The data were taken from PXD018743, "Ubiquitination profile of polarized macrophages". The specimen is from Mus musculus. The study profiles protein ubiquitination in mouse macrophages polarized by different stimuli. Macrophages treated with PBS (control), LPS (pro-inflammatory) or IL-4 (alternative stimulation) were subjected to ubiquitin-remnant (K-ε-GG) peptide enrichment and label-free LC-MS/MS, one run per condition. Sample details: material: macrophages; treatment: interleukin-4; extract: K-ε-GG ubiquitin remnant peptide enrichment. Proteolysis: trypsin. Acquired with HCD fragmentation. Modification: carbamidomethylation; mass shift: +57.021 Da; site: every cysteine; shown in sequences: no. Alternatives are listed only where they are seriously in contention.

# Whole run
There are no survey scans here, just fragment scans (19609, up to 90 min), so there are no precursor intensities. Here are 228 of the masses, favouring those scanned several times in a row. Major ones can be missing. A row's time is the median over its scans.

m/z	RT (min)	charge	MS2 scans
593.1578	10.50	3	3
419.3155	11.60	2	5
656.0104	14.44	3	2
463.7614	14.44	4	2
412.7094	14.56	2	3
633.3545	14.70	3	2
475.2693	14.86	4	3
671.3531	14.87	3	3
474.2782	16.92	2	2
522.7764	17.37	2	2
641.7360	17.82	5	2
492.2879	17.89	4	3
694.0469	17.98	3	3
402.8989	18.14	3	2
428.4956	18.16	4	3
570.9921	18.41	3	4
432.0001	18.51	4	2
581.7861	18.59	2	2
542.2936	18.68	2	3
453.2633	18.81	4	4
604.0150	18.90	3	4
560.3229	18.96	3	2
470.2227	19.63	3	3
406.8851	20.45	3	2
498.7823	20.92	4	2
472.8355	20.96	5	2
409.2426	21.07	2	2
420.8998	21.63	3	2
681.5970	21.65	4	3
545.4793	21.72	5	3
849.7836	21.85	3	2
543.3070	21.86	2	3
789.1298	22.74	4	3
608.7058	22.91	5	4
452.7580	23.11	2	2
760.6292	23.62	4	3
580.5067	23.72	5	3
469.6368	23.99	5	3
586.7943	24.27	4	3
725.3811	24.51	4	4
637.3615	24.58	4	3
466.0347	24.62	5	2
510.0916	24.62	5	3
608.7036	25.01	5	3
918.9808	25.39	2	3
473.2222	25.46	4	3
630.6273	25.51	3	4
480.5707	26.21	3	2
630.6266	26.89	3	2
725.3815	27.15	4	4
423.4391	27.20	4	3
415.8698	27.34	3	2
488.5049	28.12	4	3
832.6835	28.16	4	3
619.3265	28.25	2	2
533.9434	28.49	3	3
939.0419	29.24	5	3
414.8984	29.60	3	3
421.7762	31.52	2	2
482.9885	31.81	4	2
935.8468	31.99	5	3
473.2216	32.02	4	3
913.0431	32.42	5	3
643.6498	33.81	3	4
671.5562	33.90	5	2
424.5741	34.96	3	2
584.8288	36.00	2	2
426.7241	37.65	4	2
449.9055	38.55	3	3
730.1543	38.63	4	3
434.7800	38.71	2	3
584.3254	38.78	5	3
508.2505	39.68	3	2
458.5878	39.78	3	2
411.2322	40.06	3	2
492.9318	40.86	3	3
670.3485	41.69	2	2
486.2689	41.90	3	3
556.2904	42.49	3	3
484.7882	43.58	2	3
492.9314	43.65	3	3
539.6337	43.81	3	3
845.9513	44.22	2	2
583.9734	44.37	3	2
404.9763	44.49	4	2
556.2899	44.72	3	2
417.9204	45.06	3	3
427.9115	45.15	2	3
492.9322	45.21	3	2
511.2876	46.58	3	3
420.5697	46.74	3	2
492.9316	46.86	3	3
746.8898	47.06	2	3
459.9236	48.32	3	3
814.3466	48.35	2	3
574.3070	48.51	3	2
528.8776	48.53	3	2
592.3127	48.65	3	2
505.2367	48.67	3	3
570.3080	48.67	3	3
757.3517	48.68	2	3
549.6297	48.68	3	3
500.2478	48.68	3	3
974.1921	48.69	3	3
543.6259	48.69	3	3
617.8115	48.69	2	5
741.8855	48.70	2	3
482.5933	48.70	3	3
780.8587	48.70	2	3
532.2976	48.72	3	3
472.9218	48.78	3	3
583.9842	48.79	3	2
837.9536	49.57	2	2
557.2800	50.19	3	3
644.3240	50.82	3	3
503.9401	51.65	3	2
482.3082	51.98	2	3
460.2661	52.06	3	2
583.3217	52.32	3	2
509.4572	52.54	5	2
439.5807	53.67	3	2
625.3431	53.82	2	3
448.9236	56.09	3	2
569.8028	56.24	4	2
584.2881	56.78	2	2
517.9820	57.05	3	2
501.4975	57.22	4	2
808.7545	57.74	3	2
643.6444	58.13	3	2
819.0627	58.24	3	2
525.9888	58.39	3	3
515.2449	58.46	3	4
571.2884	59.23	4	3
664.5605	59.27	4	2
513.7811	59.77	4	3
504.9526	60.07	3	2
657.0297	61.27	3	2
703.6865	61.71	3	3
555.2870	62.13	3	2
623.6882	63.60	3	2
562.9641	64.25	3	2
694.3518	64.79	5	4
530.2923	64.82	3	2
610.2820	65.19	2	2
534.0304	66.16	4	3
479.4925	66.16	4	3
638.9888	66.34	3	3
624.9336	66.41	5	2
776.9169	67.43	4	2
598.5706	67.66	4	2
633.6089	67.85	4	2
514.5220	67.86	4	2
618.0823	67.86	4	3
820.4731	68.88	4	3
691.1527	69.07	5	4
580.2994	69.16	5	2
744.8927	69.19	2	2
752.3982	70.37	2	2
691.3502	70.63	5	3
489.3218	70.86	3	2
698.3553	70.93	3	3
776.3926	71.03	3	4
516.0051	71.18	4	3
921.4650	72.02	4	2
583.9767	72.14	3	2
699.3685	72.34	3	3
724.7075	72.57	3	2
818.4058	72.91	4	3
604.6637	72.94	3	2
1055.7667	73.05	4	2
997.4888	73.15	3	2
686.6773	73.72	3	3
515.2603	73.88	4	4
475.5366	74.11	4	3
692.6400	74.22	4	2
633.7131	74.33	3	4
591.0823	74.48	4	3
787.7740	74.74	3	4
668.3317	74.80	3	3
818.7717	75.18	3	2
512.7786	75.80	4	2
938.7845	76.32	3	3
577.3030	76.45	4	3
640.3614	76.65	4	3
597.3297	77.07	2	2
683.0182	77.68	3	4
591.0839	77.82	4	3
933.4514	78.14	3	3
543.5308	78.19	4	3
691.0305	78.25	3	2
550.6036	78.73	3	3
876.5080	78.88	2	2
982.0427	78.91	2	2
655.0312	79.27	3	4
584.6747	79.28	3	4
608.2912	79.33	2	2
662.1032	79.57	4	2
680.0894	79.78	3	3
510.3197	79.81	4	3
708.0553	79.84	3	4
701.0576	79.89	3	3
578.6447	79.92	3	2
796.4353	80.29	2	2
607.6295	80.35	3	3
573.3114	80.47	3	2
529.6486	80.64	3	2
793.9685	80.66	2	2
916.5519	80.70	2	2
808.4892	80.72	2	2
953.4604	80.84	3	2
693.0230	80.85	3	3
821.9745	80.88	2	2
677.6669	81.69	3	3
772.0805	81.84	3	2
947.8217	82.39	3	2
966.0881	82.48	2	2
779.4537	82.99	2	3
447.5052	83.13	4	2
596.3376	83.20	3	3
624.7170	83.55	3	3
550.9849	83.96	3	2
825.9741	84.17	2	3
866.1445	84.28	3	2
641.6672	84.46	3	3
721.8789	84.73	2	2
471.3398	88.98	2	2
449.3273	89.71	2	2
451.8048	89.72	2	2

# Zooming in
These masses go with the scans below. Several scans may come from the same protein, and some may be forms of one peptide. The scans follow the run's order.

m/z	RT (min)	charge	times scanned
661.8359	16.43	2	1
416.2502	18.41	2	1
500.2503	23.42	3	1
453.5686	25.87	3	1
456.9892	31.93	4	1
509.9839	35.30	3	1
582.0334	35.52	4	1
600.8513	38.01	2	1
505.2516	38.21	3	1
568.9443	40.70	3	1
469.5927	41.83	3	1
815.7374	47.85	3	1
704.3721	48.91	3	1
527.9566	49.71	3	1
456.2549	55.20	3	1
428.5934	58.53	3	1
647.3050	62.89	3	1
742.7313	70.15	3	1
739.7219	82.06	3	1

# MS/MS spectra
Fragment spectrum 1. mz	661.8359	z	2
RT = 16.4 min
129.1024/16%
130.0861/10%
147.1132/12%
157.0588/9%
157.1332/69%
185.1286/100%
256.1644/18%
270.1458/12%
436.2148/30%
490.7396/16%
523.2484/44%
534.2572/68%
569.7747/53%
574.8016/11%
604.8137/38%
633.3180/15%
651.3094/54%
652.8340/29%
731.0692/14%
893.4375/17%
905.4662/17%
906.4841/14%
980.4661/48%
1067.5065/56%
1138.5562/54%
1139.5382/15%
Annotation: 436.2148 is y4 | 523.2484 is y5 +S | 651.3094 is y6 +Q | 893.4375 is y7 +K(gg) | 980.4661 is y8 +S | 490.7396 is y8(2+) | 1067.5065 is y9 +S | 534.2572 is y9(2+) | 1138.5562 is y10 +A | 569.7747 is y10(2+) | 185.1286 is b2 +AL | 256.1644 is b3 +A | 157.1332 is a2 | 652.8340 is parent-H2O(2+)
What it could be:
#1 ALASSK(gg)QSSSSR 99%

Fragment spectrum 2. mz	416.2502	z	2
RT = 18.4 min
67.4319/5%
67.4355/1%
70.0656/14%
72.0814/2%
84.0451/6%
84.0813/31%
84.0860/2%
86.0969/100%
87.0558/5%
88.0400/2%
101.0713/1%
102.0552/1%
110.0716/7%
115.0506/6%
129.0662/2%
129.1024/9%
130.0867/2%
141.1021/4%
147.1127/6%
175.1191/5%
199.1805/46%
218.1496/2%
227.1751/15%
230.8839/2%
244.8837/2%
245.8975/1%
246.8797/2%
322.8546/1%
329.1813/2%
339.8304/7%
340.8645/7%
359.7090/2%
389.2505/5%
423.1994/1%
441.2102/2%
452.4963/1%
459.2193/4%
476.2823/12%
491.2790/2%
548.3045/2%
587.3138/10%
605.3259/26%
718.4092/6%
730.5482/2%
Annotation: 175.1191 is y1 +R | 389.2505 is y3 +TL | 476.2823 is y4 +S | 605.3259 is y5 +E | 718.4092 is y6 +L | 359.7090 is y6(2+) | 227.1751 is b2 +LL | 587.3138 is y5-H2O | 199.1805 is a2 | 84.0451 is imm(E-H2O) | 86.0969 is imm(L/I) | 102.0552 is imm(E)
What it could be:
#1 LLESTLR 80%

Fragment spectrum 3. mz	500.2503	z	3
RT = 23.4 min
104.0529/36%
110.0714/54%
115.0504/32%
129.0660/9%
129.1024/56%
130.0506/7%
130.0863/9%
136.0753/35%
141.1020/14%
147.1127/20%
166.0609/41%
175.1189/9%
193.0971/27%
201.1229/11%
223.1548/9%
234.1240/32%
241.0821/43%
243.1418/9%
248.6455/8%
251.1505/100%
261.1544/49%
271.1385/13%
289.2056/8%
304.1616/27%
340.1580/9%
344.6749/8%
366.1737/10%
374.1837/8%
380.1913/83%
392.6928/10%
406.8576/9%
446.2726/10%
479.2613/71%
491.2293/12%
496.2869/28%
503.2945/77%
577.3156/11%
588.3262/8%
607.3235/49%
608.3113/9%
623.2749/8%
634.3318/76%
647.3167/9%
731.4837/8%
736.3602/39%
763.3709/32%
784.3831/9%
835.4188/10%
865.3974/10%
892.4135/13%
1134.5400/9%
Annotation: 147.1127 is y1 +K | 261.1544 is y2 +N | 503.2945 is y3 +K(gg) | 634.3318 is y4 +M | 763.3709 is y5 +E | 892.4135 is y6 +E | 251.1505 is b2 +IH | 380.1913 is b3 +E | 479.2613 is b4 +V | 607.3235 is b5 +Q | 304.1616 is b5(2+) | 736.3602 is b6 +E | 865.3974 is b7 +E | 129.1024 is y1-H2O | 130.0863 is y1-NH3 | 223.1548 is a2 | 366.1737 is int(HEV) | 374.1837 is int(MK(gg)) | 104.0529 is imm(M) | 110.0714 is imm(H)
What it could be:
#1 IHEVQEEMK(gg)NK 99%

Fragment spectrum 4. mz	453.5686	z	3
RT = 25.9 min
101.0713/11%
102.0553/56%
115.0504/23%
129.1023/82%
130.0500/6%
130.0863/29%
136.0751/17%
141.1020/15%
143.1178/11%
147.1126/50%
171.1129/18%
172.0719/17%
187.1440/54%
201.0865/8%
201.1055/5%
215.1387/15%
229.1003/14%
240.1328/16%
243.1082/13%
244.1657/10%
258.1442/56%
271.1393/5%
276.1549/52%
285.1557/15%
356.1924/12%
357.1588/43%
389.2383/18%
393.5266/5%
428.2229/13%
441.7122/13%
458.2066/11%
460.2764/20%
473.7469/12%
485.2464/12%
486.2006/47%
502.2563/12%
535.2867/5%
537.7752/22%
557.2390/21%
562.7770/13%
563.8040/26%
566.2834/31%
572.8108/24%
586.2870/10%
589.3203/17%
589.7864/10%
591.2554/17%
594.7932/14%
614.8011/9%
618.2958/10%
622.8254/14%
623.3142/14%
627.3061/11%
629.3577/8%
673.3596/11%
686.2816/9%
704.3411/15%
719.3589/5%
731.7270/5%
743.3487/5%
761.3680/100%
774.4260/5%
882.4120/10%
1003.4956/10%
Annotation: 147.1126 is y1 +K | 276.1549 is y2 +E | 389.2383 is y3 +L | 460.2764 is y4 +A | 589.3203 is y5 +E | 704.3411 is y6 +D | 761.3680 is y7 +G | 1003.4956 is y8 +K(gg) | 502.2563 is y8(2+) | 537.7752 is y9(2+) +A | 594.7932 is y10(2+) +N | 171.1129 is b2 +IG | 285.1557 is b3 +N | 356.1924 is b4 +A | 129.1023 is y1-H2O | 130.0863 is y1-NH3 | 258.1442 is y2-H2O | 586.2870 is y10-NH3(2+) | 143.1178 is a2 | 172.0719 is int(GN) | 201.0865 is int(EA) | 243.1082 is int(GNA) | 428.2229 is int(NAK(gg)) | 485.2464 is int(GNAK(gg)) | 102.0553 is imm(E)
What it could be:
#1 IGNAK(gg)GDEALEK 99%

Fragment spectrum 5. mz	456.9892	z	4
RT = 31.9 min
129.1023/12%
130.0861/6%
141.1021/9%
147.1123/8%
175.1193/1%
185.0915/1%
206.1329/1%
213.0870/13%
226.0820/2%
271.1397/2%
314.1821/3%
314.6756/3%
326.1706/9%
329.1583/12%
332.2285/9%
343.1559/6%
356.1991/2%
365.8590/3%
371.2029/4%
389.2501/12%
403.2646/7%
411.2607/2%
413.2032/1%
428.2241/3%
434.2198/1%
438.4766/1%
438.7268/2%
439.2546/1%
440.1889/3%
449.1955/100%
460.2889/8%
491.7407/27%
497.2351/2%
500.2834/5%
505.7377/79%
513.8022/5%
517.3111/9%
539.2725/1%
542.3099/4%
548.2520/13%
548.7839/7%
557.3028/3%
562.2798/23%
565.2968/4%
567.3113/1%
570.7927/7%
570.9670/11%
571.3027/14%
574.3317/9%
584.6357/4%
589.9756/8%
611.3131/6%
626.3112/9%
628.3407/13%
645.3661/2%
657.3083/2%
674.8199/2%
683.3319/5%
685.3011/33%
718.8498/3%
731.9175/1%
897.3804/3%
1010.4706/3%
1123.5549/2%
Annotation: 147.1123 is y1 +K | 389.2501 is y2 +K(gg) | 460.2889 is y3 +A | 574.3317 is y4 +N | 548.2520 is b4 | 685.3011 is b5 +H | 343.1559 is b5(2+) | 897.3804 is b7 +PD | 449.1955 is b7(2+) | 1010.4706 is b8 +L | 505.7377 is b8(2+) | 1123.5549 is b9 +I | 562.2798 is b9(2+) | 626.3112 is b10(2+) +Q | 683.3319 is b11(2+) +N | 718.8498 is b12(2+) +A | 129.1023 is y1-H2O | 130.0861 is y1-NH3 | 557.3028 is y4-NH3 | 440.1889 is b7-H2O(2+) | 674.8199 is b11-NH3(2+) | 657.3083 is a5 | 185.0915 is int(PD-CO) | 213.0870 is int(PD) | 314.1821 is int(AK(gg)) | 326.1706 is int(PDL) | 428.2241 is int(NAK(gg)) | 439.2546 is int(PDLI) | 567.3113 is int(PDLIQ)
What it could be:
#1 FREDHPDLIQNAK(gg)K 99%

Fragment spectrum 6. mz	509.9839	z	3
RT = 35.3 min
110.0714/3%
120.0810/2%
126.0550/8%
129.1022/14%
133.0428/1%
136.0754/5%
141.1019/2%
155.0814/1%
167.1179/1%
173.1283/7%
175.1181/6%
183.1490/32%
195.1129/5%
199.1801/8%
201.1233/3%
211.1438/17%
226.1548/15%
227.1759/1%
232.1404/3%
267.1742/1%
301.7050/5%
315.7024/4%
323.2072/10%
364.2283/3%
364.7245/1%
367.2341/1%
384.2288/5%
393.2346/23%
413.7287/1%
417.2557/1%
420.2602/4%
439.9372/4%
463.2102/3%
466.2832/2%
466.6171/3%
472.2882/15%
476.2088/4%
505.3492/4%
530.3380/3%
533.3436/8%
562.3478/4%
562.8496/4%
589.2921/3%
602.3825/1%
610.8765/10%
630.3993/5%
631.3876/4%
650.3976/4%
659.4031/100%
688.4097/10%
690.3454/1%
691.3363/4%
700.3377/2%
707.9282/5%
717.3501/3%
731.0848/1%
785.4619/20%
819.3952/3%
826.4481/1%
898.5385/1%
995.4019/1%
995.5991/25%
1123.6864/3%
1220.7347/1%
Annotation: 175.1181 is y1 +R | 417.2557 is y2 +K(gg) | 530.3380 is y3 +L | 631.3876 is y4 +T | 688.4097 is y5 +G | 785.4619 is y6 +P | 393.2346 is y6(2+) | 898.5385 is y7 +L | 995.5991 is y8 +P | 1123.6864 is y9 +K | 562.3478 is y9(2+) | 1220.7347 is y10 +P | 610.8765 is y10(2+) | 659.4031 is y11(2+) +P | 439.9372 is y11(3+) | 707.9282 is y12(2+) +P | 472.2882 is y12(3+) | 211.1438 is b2 +LP | 533.3436 is b5 +PPK | 267.1742 is b5(2+) | 630.3993 is b6 +P | 315.7024 is b6(2+) | 384.2288 is y6-H2O(2+) | 650.3976 is y11-H2O(2+) | 183.1490 is a2 | 505.3492 is a5 | 155.0814 is int(PG) | 167.1179 is int(PP-CO) | 195.1129 is int(PP) | 226.1548 is int(PK) | 323.2072 is int(PPK) | 420.2602 is int(PPPK) | 562.8496 is y9(2+)+i
What it could be:
#1 LPPPKPLPGTLK(gg)R 99%

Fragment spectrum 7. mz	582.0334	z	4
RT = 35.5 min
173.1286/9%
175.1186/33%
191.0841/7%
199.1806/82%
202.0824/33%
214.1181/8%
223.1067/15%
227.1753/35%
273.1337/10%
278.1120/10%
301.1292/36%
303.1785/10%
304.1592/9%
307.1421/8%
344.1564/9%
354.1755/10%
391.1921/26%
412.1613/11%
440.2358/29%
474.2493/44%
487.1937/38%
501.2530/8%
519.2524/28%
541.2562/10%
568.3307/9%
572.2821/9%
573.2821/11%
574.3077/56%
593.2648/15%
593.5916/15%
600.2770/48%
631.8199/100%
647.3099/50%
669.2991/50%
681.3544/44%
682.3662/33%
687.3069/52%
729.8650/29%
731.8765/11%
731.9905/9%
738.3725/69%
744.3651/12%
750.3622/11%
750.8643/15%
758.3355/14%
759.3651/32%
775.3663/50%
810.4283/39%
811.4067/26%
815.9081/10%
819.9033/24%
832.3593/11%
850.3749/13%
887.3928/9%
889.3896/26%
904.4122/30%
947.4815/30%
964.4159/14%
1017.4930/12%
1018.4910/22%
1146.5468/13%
Annotation: 175.1186 is y1 +R | 303.1785 is y2 +Q | 440.2358 is y3 +H | 682.3662 is y4 +K(gg) | 810.4283 is y5 +Q | 947.4815 is y6 +H | 474.2493 is y6(2+) | 574.3077 is y8(2+) +SL | 631.8199 is y9(2+) +D | 681.3544 is y10(2+) +V | 738.3725 is y11(2+) +N | 819.9033 is y12(2+) +Y | 301.1292 is b2 +HY | 487.1937 is b4 +EG | 600.2770 is b5 +L | 687.3069 is b6 +S | 344.1564 is b6(2+) | 850.3749 is b7 +Y | 964.4159 is b8 +N | 758.3355 is b13(2+) | 729.8650 is y11-NH3(2+) | 412.1613 is b3-H2O | 669.2991 is b6-H2O | 832.3593 is b7-H2O | 273.1337 is a2 | 572.2821 is a5 | 214.1181 is int(NV) | 278.1120 is int(YN)
What it could be:
#1 HYEGLSYNVDSLHQK(gg)HQR 99%

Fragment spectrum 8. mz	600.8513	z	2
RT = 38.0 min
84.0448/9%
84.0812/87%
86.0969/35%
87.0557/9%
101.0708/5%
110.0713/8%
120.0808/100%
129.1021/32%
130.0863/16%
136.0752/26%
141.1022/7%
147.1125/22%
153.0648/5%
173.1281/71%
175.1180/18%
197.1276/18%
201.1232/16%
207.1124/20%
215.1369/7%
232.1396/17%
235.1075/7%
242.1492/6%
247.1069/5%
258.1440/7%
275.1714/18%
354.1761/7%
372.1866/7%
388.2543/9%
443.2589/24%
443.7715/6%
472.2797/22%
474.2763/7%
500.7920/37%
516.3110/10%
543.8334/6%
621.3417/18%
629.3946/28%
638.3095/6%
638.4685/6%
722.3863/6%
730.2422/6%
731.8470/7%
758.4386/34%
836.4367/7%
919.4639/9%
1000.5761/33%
Annotation: no assignments
What it could be: none found

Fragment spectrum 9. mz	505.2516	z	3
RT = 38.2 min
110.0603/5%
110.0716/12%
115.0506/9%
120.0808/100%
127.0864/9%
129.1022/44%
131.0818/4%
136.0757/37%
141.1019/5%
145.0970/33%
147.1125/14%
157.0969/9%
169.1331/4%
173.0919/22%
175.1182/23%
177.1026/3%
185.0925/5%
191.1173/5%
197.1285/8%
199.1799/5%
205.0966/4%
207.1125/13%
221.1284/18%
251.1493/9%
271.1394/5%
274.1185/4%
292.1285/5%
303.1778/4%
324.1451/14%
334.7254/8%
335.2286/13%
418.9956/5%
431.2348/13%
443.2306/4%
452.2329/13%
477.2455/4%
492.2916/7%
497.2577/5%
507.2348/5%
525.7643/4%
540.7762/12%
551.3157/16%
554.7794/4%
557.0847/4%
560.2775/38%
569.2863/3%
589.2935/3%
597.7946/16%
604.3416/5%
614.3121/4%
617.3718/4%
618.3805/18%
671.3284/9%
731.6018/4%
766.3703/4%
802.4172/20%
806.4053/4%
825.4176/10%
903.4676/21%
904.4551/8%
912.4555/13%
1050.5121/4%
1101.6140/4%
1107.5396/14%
Annotation: 175.1182 is y1 +R | 303.1778 is y2 +Q | 431.2348 is y3 +Q | 560.2775 is y4 +E | 802.4172 is y5 +K(gg) | 903.4676 is y6 +T | 452.2329 is y6(2+) | 1050.5121 is y7 +F | 525.7643 is y7(2+) | 1107.5396 is y8 +G | 597.7946 is y9(2+) +S | 671.3284 is y10(2+) +F | 173.0919 is b2 +AT | 443.2306 is y6-H2O(2+) | 145.0970 is a2 | 177.1026 is int(GF-CO) | 205.0966 is int(GF) | 274.1185 is int(FSG-H2O) | 292.1285 is int(FSG) | 120.0808 is imm(F)
What it could be:
#1 ATFSGFTK(gg)EQQR 99%

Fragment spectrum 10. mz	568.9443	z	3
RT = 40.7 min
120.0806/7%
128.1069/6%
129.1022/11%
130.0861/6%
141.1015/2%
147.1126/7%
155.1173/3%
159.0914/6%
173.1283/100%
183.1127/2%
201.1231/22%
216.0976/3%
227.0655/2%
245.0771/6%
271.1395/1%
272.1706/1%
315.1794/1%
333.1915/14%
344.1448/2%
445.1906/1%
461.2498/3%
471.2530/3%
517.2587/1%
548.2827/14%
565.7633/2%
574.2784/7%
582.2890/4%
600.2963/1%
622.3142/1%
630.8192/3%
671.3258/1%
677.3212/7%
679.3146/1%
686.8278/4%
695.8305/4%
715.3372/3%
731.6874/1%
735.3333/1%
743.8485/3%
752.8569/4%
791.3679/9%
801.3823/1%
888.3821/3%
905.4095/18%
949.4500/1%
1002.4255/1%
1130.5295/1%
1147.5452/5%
Annotation: 147.1126 is y1 +K | 333.1915 is y2 +W | 461.2498 is y3 +Q | 548.2827 is y4 +S | 677.3212 is y5 +E | 791.3679 is y6 +N | 905.4095 is y7 +N | 1147.5452 is y8 +K(gg) | 574.2784 is y8(2+) | 630.8192 is y9(2+) +L | 752.8569 is y11(2+) +ED | 201.1231 is b2 +TV | 445.1906 is b4 +ED | 129.1022 is y1-H2O | 130.0861 is y1-NH3 | 315.1794 is y2-H2O | 888.3821 is y7-NH3 | 1130.5295 is y8-NH3 | 565.7633 is y8-NH3(2+) | 743.8485 is y11-H2O(2+) | 183.1127 is b2-H2O | 173.1283 is a2 | 216.0976 is int(SQ) | 227.0655 is int(ED-H2O) | 245.0771 is int(ED) | 344.1448 is int(VED) | 471.2530 is int(DLK(gg)) | 600.2963 is int(EDLK(gg)) | 159.0914 is imm(W)
What it could be:
#1 TVEDLK(gg)NNESQWK 99%

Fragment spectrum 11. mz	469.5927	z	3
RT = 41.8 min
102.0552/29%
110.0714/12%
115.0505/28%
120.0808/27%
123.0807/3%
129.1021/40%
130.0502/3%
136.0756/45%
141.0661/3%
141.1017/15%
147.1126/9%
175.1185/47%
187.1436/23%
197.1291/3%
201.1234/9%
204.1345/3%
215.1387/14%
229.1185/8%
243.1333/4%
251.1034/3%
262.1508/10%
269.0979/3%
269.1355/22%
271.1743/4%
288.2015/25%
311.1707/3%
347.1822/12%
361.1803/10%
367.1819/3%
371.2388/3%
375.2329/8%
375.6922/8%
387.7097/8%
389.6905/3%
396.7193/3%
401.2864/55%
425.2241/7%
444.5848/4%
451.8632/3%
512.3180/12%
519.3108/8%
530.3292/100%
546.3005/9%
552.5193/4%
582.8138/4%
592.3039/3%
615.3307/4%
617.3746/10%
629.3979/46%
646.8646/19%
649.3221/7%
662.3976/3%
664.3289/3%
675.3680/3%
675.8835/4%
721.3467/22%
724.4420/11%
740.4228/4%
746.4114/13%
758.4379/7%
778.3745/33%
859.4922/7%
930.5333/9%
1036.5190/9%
Annotation: 175.1185 is y1 +R | 288.2015 is y2 +L | 401.2864 is y3 +L | 530.3292 is y4 +E | 629.3979 is y5 +V | 758.4379 is y6 +E | 1036.5190 is y8 +DY | 371.2388 is b2 +KK(gg) | 649.3221 is b4 +DY | 778.3745 is b5 +E | 389.6905 is b5(2+) | 271.1743 is y2-NH3 | 512.3180 is y4-H2O | 740.4228 is y6-H2O | 201.1234 is int(EV-CO) | 215.1387 is int(EL-CO) | 229.1185 is int(EV) | 243.1333 is int(EL) | 102.0552 is imm(E) | 136.0756 is imm(Y)
What it could be:
#1 KK(gg)DYEVELLR 70%
#2 K(gg)KDYEVELLR 25%
The doubt is over which residue is modified.

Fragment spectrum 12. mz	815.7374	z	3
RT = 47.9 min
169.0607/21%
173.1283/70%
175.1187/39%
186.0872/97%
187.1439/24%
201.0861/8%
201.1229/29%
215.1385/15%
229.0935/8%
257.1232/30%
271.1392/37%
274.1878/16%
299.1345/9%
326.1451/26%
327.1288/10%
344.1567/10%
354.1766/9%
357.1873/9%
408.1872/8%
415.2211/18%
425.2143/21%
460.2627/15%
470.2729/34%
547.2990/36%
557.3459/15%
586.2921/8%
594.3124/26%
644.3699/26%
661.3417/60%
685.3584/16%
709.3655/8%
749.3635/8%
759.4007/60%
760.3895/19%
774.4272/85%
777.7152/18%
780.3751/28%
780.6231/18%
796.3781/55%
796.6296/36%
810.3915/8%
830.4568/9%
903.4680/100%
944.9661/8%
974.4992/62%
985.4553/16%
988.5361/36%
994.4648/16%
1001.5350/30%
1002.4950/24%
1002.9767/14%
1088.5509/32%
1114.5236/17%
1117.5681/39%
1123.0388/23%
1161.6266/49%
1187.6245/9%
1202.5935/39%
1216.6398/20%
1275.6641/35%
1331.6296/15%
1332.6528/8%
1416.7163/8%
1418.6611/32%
Annotation: 175.1187 is y1 +R | 557.3459 is y5 | 644.3699 is y6 +S | 759.4007 is y7 +D | 1001.5350 is y8 +K(gg) | 1187.6245 is y9 +W | 594.3124 is y9(2+) | 1123.0388 is y18(2+) | 201.1229 is b2 +TV | 1114.5236 is y18-NH3(2+) | 173.1283 is a2
What it could be:
#1 TVEDLKNNESQWK(gg)DSPLATR 90%

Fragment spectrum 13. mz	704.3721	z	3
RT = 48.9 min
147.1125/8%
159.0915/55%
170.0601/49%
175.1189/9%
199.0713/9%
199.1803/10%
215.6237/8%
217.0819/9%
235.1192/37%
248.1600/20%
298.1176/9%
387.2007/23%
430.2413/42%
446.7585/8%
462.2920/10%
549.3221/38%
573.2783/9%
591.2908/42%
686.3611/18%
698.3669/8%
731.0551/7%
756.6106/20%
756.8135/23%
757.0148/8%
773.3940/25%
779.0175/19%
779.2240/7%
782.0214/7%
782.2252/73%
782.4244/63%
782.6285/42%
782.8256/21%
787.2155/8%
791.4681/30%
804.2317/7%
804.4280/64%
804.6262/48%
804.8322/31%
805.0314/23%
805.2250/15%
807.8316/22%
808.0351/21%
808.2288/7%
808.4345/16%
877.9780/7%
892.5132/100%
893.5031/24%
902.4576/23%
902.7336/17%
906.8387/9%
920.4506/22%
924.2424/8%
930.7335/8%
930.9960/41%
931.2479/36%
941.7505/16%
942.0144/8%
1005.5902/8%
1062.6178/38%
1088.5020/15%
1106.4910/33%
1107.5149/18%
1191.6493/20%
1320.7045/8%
Annotation: 147.1125 is y1 +K | 248.1600 is y2 +T | 462.2920 is y4 +TL | 549.3221 is y5 +S | 791.4681 is y6 +K(gg) | 892.5132 is y7 +T | 446.7585 is y7(2+) | 1005.5902 is y8 +I | 1062.6178 is y9 +G | 1191.6493 is y10 +E | 1320.7045 is y11 +E | 235.1192 is b2 +HP | 591.2908 is b5 +ELN | 920.4506 is b8 +ISE | 1106.4910 is b10 +EG | 573.2783 is b5-H2O | 686.3611 is b6-H2O | 773.3940 is b7-H2O | 387.2007 is b7-H2O(2+) | 1088.5020 is b10-H2O | 698.3669 is parent-H2O(3+)
What it could be:
#1 HPELNISEEGITK(gg)STLTK 99%

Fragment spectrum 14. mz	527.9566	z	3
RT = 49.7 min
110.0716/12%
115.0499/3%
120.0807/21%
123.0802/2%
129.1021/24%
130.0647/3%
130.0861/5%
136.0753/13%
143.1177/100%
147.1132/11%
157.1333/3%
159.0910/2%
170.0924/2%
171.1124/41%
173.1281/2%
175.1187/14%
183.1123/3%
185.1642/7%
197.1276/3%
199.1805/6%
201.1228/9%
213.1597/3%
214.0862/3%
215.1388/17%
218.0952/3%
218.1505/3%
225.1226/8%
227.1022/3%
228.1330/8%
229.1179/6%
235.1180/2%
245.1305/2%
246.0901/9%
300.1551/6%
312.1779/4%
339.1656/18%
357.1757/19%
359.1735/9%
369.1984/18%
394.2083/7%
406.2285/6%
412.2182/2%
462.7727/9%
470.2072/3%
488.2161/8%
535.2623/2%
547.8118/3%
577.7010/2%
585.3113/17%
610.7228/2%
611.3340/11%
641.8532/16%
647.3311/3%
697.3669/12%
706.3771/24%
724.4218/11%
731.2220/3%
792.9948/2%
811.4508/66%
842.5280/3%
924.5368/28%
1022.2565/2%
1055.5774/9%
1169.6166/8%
Annotation: 175.1187 is y1 +R | 312.1779 is y2 +H | 369.1984 is y3 +G | 611.3340 is y4 +K(gg) | 724.4218 is y5 +L | 811.4508 is y6 +S | 406.2285 is y6(2+) | 924.5368 is y7 +I | 462.7727 is y7(2+) | 1055.5774 is y8 +M | 1169.6166 is y9 +N | 585.3113 is y9(2+) | 641.8532 is y10(2+) +L | 706.3771 is y11(2+) +E | 171.1124 is b2 +AV | 300.1551 is b3 +E | 697.3669 is y11-H2O(2+) | 143.1177 is a2 | 173.1281 is int(IS-CO) | 183.1123 is int(IS-H2O) | 201.1228 is int(IS) | 218.0952 is int(NM-CO) | 228.1330 is int(LN) | 229.1179 is int(VE) | 245.1305 is int(MI) | 246.0901 is int(NM) | 339.1656 is int(ELN-H2O) | 357.1757 is int(ELN) | 359.1735 is int(LNM) | 488.2161 is int(ELNM) | 110.0716 is imm(H)
What it could be:
#1 AVELNMISLK(gg)GHR 99%

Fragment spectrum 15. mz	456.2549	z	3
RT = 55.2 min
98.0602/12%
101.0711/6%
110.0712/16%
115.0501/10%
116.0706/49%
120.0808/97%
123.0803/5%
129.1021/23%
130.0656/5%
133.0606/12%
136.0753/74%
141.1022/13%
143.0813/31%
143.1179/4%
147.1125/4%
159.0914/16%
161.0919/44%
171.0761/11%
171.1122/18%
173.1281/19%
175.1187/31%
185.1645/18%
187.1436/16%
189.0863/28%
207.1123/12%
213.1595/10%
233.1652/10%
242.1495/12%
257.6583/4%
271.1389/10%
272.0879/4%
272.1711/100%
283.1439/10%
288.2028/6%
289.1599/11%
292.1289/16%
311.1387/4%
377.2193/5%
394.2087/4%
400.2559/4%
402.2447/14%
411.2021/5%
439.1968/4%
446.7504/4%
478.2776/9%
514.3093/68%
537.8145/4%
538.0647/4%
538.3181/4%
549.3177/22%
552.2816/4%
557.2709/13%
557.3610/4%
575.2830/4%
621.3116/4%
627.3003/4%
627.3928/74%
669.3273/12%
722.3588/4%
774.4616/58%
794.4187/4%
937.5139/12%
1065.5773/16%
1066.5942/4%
Annotation: 175.1187 is y1 +R | 272.1711 is y2 +P | 514.3093 is y3 +K(gg) | 257.6583 is y3(2+) | 627.3928 is y4 +L | 774.4616 is y5 +F | 1065.5773 is y8 +GAY | 189.0863 is b2 +ST | 171.0761 is b2-H2O | 575.2830 is b6-H2O | 161.0919 is a2 | 143.1179 is int(IG-CO) | 171.1122 is int(IG) | 242.1495 is int(IGA) | 283.1439 is int(YF-CO) | 292.1289 is int(GAY) | 311.1387 is int(YF) | 439.1968 is int(GAYF) | 120.0808 is imm(F) | 136.0753 is imm(Y)
What it could be:
#1 STIGAYFLK(gg)PR 99%

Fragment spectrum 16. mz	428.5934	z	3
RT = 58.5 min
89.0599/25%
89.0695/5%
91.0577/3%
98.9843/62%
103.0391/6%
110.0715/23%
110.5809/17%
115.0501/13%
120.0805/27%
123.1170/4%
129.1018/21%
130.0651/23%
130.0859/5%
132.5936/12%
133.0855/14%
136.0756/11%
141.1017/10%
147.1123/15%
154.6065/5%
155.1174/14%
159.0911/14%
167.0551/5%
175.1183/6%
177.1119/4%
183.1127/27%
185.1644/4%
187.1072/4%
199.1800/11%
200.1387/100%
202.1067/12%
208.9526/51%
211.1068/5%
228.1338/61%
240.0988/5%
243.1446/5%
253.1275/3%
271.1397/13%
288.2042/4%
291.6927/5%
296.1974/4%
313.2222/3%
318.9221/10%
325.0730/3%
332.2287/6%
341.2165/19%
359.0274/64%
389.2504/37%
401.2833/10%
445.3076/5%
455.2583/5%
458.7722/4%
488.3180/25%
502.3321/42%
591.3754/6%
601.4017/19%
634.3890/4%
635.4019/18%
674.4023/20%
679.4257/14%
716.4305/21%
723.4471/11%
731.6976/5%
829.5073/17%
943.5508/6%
Annotation: 147.1123 is y1 +K | 389.2504 is y2 +K(gg) | 502.3321 is y3 +I | 601.4017 is y4 +V | 716.4305 is y5 +D | 829.5073 is y6 +L | 943.5508 is y7 +N | 228.1338 is b2 +NL | 341.2165 is b3 +L | 455.2583 is b4 +N | 129.1018 is y1-H2O | 130.0859 is y1-NH3 | 211.1068 is b2-NH3 | 200.1387 is a2 | 313.2222 is a3
What it could be:
#1 NLLNLDVIK(gg)K 99%

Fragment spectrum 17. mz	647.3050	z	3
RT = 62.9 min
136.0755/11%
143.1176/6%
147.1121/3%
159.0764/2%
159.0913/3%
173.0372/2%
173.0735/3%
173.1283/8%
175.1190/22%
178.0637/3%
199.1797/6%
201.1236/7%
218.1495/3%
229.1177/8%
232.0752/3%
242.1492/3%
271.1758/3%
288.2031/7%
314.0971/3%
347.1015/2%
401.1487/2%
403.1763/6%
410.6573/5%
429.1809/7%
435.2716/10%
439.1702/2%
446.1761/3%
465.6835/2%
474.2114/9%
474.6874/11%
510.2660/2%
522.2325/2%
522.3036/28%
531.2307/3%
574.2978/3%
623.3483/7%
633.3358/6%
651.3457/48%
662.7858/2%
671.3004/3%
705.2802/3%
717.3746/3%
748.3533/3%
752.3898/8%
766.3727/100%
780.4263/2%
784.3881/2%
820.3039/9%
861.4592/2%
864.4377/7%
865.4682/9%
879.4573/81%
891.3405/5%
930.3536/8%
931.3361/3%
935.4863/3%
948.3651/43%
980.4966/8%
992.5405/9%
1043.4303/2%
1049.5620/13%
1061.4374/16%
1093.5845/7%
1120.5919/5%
Annotation: 175.1190 is y1 +R | 288.2031 is y2 +L | 435.2716 is y3 +F | 522.3036 is y4 +S | 651.3457 is y5 +E | 766.3727 is y6 +D | 879.4573 is y7 +L | 992.5405 is y8 +L | 1049.5620 is y9 +G | 1120.5919 is y10 +A | 403.1763 is b2 +CK(gg) | 474.2114 is b3 +A | 705.2802 is b5 +CA | 820.3039 is b6 +D | 410.6573 is b6(2+) | 891.3405 is b7 +A | 446.1761 is b7(2+) | 948.3651 is b8 +G | 474.6874 is b8(2+) | 531.2307 is b9(2+) +L | 271.1758 is y2-NH3 | 633.3358 is y5-H2O | 930.3536 is b8-H2O | 931.3361 is b8-NH3 | 465.6835 is b8-H2O(2+) | 1043.4303 is b9-H2O | 201.1236 is int(LD-CO) | 229.1177 is int(LD) | 232.0752 is int(AC) | 242.1492 is int(AGL) | 347.1015 is int(CAD)
What it could be:
#1 CK(gg)ACADAGLLDESFLR 99%

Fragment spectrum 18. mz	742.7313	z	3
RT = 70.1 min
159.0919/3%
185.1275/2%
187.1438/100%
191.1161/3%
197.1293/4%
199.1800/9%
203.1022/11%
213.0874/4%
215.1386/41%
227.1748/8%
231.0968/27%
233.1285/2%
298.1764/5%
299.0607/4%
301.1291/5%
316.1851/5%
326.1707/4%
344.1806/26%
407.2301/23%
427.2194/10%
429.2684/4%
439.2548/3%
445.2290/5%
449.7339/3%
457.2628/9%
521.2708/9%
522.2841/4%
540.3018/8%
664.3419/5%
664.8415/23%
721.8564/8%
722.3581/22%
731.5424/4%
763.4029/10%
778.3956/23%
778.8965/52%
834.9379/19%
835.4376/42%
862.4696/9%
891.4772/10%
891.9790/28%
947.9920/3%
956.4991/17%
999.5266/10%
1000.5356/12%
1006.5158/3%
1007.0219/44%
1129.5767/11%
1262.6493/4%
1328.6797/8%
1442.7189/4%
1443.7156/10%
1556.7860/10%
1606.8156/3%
Annotation: 407.2301 is y3 +PYK | 521.2708 is y4 +N | 763.4029 is y5 +K(gg) | 862.4696 is y6 +V | 999.5266 is y7 +H | 664.3419 is y10(2+) +AQE | 1442.7189 is y11 +D | 721.8564 is y11(2+) | 778.3956 is y12(2+) +L | 834.9379 is y13(2+) +I | 891.4772 is y14(2+) +L | 1006.5158 is y16(2+) +TE | 215.1386 is b2 +TL | 316.1851 is b3 +T | 445.2290 is b4 +E | 197.1293 is b2-H2O | 298.1764 is b3-H2O | 427.2194 is b4-H2O | 540.3018 is b5-H2O | 187.1438 is a2 | 199.1800 is int(LI-CO) | 203.1022 is int(TE-CO) | 213.0874 is int(TE-H2O) | 227.1748 is int(LI) | 231.0968 is int(TE) | 326.1707 is int(LTE-H2O) | 344.1806 is int(LTE) | 457.2628 is int(LTEL) | 1000.5356 is y7+i
What it could be:
#1 TLTELILDAQEHVK(gg)NPYK 99%

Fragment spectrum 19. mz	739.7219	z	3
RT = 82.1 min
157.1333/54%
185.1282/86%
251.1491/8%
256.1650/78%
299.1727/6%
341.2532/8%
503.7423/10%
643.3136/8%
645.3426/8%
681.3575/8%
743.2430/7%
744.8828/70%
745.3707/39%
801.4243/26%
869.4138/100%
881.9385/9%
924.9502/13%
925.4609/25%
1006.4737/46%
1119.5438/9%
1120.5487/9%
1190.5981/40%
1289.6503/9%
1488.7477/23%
Annotation: 643.3136 is y5 | 869.4138 is y7 +PE | 1006.4737 is y8 +H | 503.7423 is y8(2+) | 1119.5438 is y9 +L | 1190.5981 is y10 +A | 1289.6503 is y11 +V | 645.3426 is y11(2+) | 1488.7477 is y14 +GAA | 744.8828 is y14(2+) | 801.4243 is y15(2+) +I | 924.9502 is y17(2+) +SC | 185.1282 is b2 +AL | 256.1650 is b3 +A | 157.1333 is a2 | 251.1491 is int(LH) | 299.1727 is int(GAAV) | 1120.5487 is y9+i
What it could be:
#1 ALALSCIGAAVALHPESFFSR 99%

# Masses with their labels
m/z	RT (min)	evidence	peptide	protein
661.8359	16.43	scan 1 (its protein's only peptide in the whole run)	ALASSK(gg)QSSSSR	Sub1 (rests on one peptide)
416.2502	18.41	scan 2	LLESTLR (uncertain)	Htt, if the peptide is right
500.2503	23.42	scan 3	IHEVQEEMK(gg)NK	Ube4b
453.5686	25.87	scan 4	IGNAK(gg)GDEALEK	Psat1
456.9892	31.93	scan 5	FREDHPDLIQNAK(gg)K	Ubtf
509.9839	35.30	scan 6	LPPPKPLPGTLK(gg)R	Adam10
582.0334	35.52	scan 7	HYEGLSYNVDSLHQK(gg)HQR	Adam10
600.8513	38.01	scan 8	unknown	-
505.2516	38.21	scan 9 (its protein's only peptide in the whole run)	ATFSGFTK(gg)EQQR	Ets1 (rests on one peptide)
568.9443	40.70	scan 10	TVEDLK(gg)NNESQWK	Ube4b
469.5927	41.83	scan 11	KK(gg)DYEVELLR (site uncertain)	Ubtf
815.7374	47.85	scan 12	TVEDLKNNESQWK(gg)DSPLATR	Ube4b
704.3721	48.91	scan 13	HPELNISEEGITK(gg)STLTK	Ubtf
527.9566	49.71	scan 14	AVELNMISLK(gg)GHR	Psat1
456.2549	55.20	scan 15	STIGAYFLK(gg)PR	Wdr36
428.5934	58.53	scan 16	NLLNLDVIK(gg)K	Wdr36
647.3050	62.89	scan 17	CK(gg)ACADAGLLDESFLR	Ube4b
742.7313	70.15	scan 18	TLTELILDAQEHVK(gg)NPYK	Ubtf
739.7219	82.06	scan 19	ALALSCIGAAVALHPESFFSR	Htt

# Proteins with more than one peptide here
- Scans 3, 10, 12 and 17: 4 peptides of Ubiquitin conjugation factor E4 B (Ube4b, Q9ES00). These scans cover residues 660-679, 697-712 and 919-929 of its 1173 residues.
- Scans 4 and 14: 2 peptides of Phosphoserine aminotransferase (Psat1, Q99K85). These scans cover residues 307-318 and 324-336 of its 370 residues.
- Scans 5, 11, 13 and 18: 4 peptides of Nucleolar transcription factor 1 (Ubtf, P25976). These scans cover residues 84-101, 179-192, 267-284 and 351-360 of its 765 residues.
- Scans 6 and 7: 2 peptides of Disintegrin and metalloproteinase domain-containing protein 10 (Adam10, O35598). These scans cover residues 31-48 and 711-723 of its 749 residues.
- Scans 15 and 16: 2 peptides of WD repeat domain 36 (Wdr36, Q3TAQ9). These scans cover residues 425-435 and 712-721 of its 899 residues.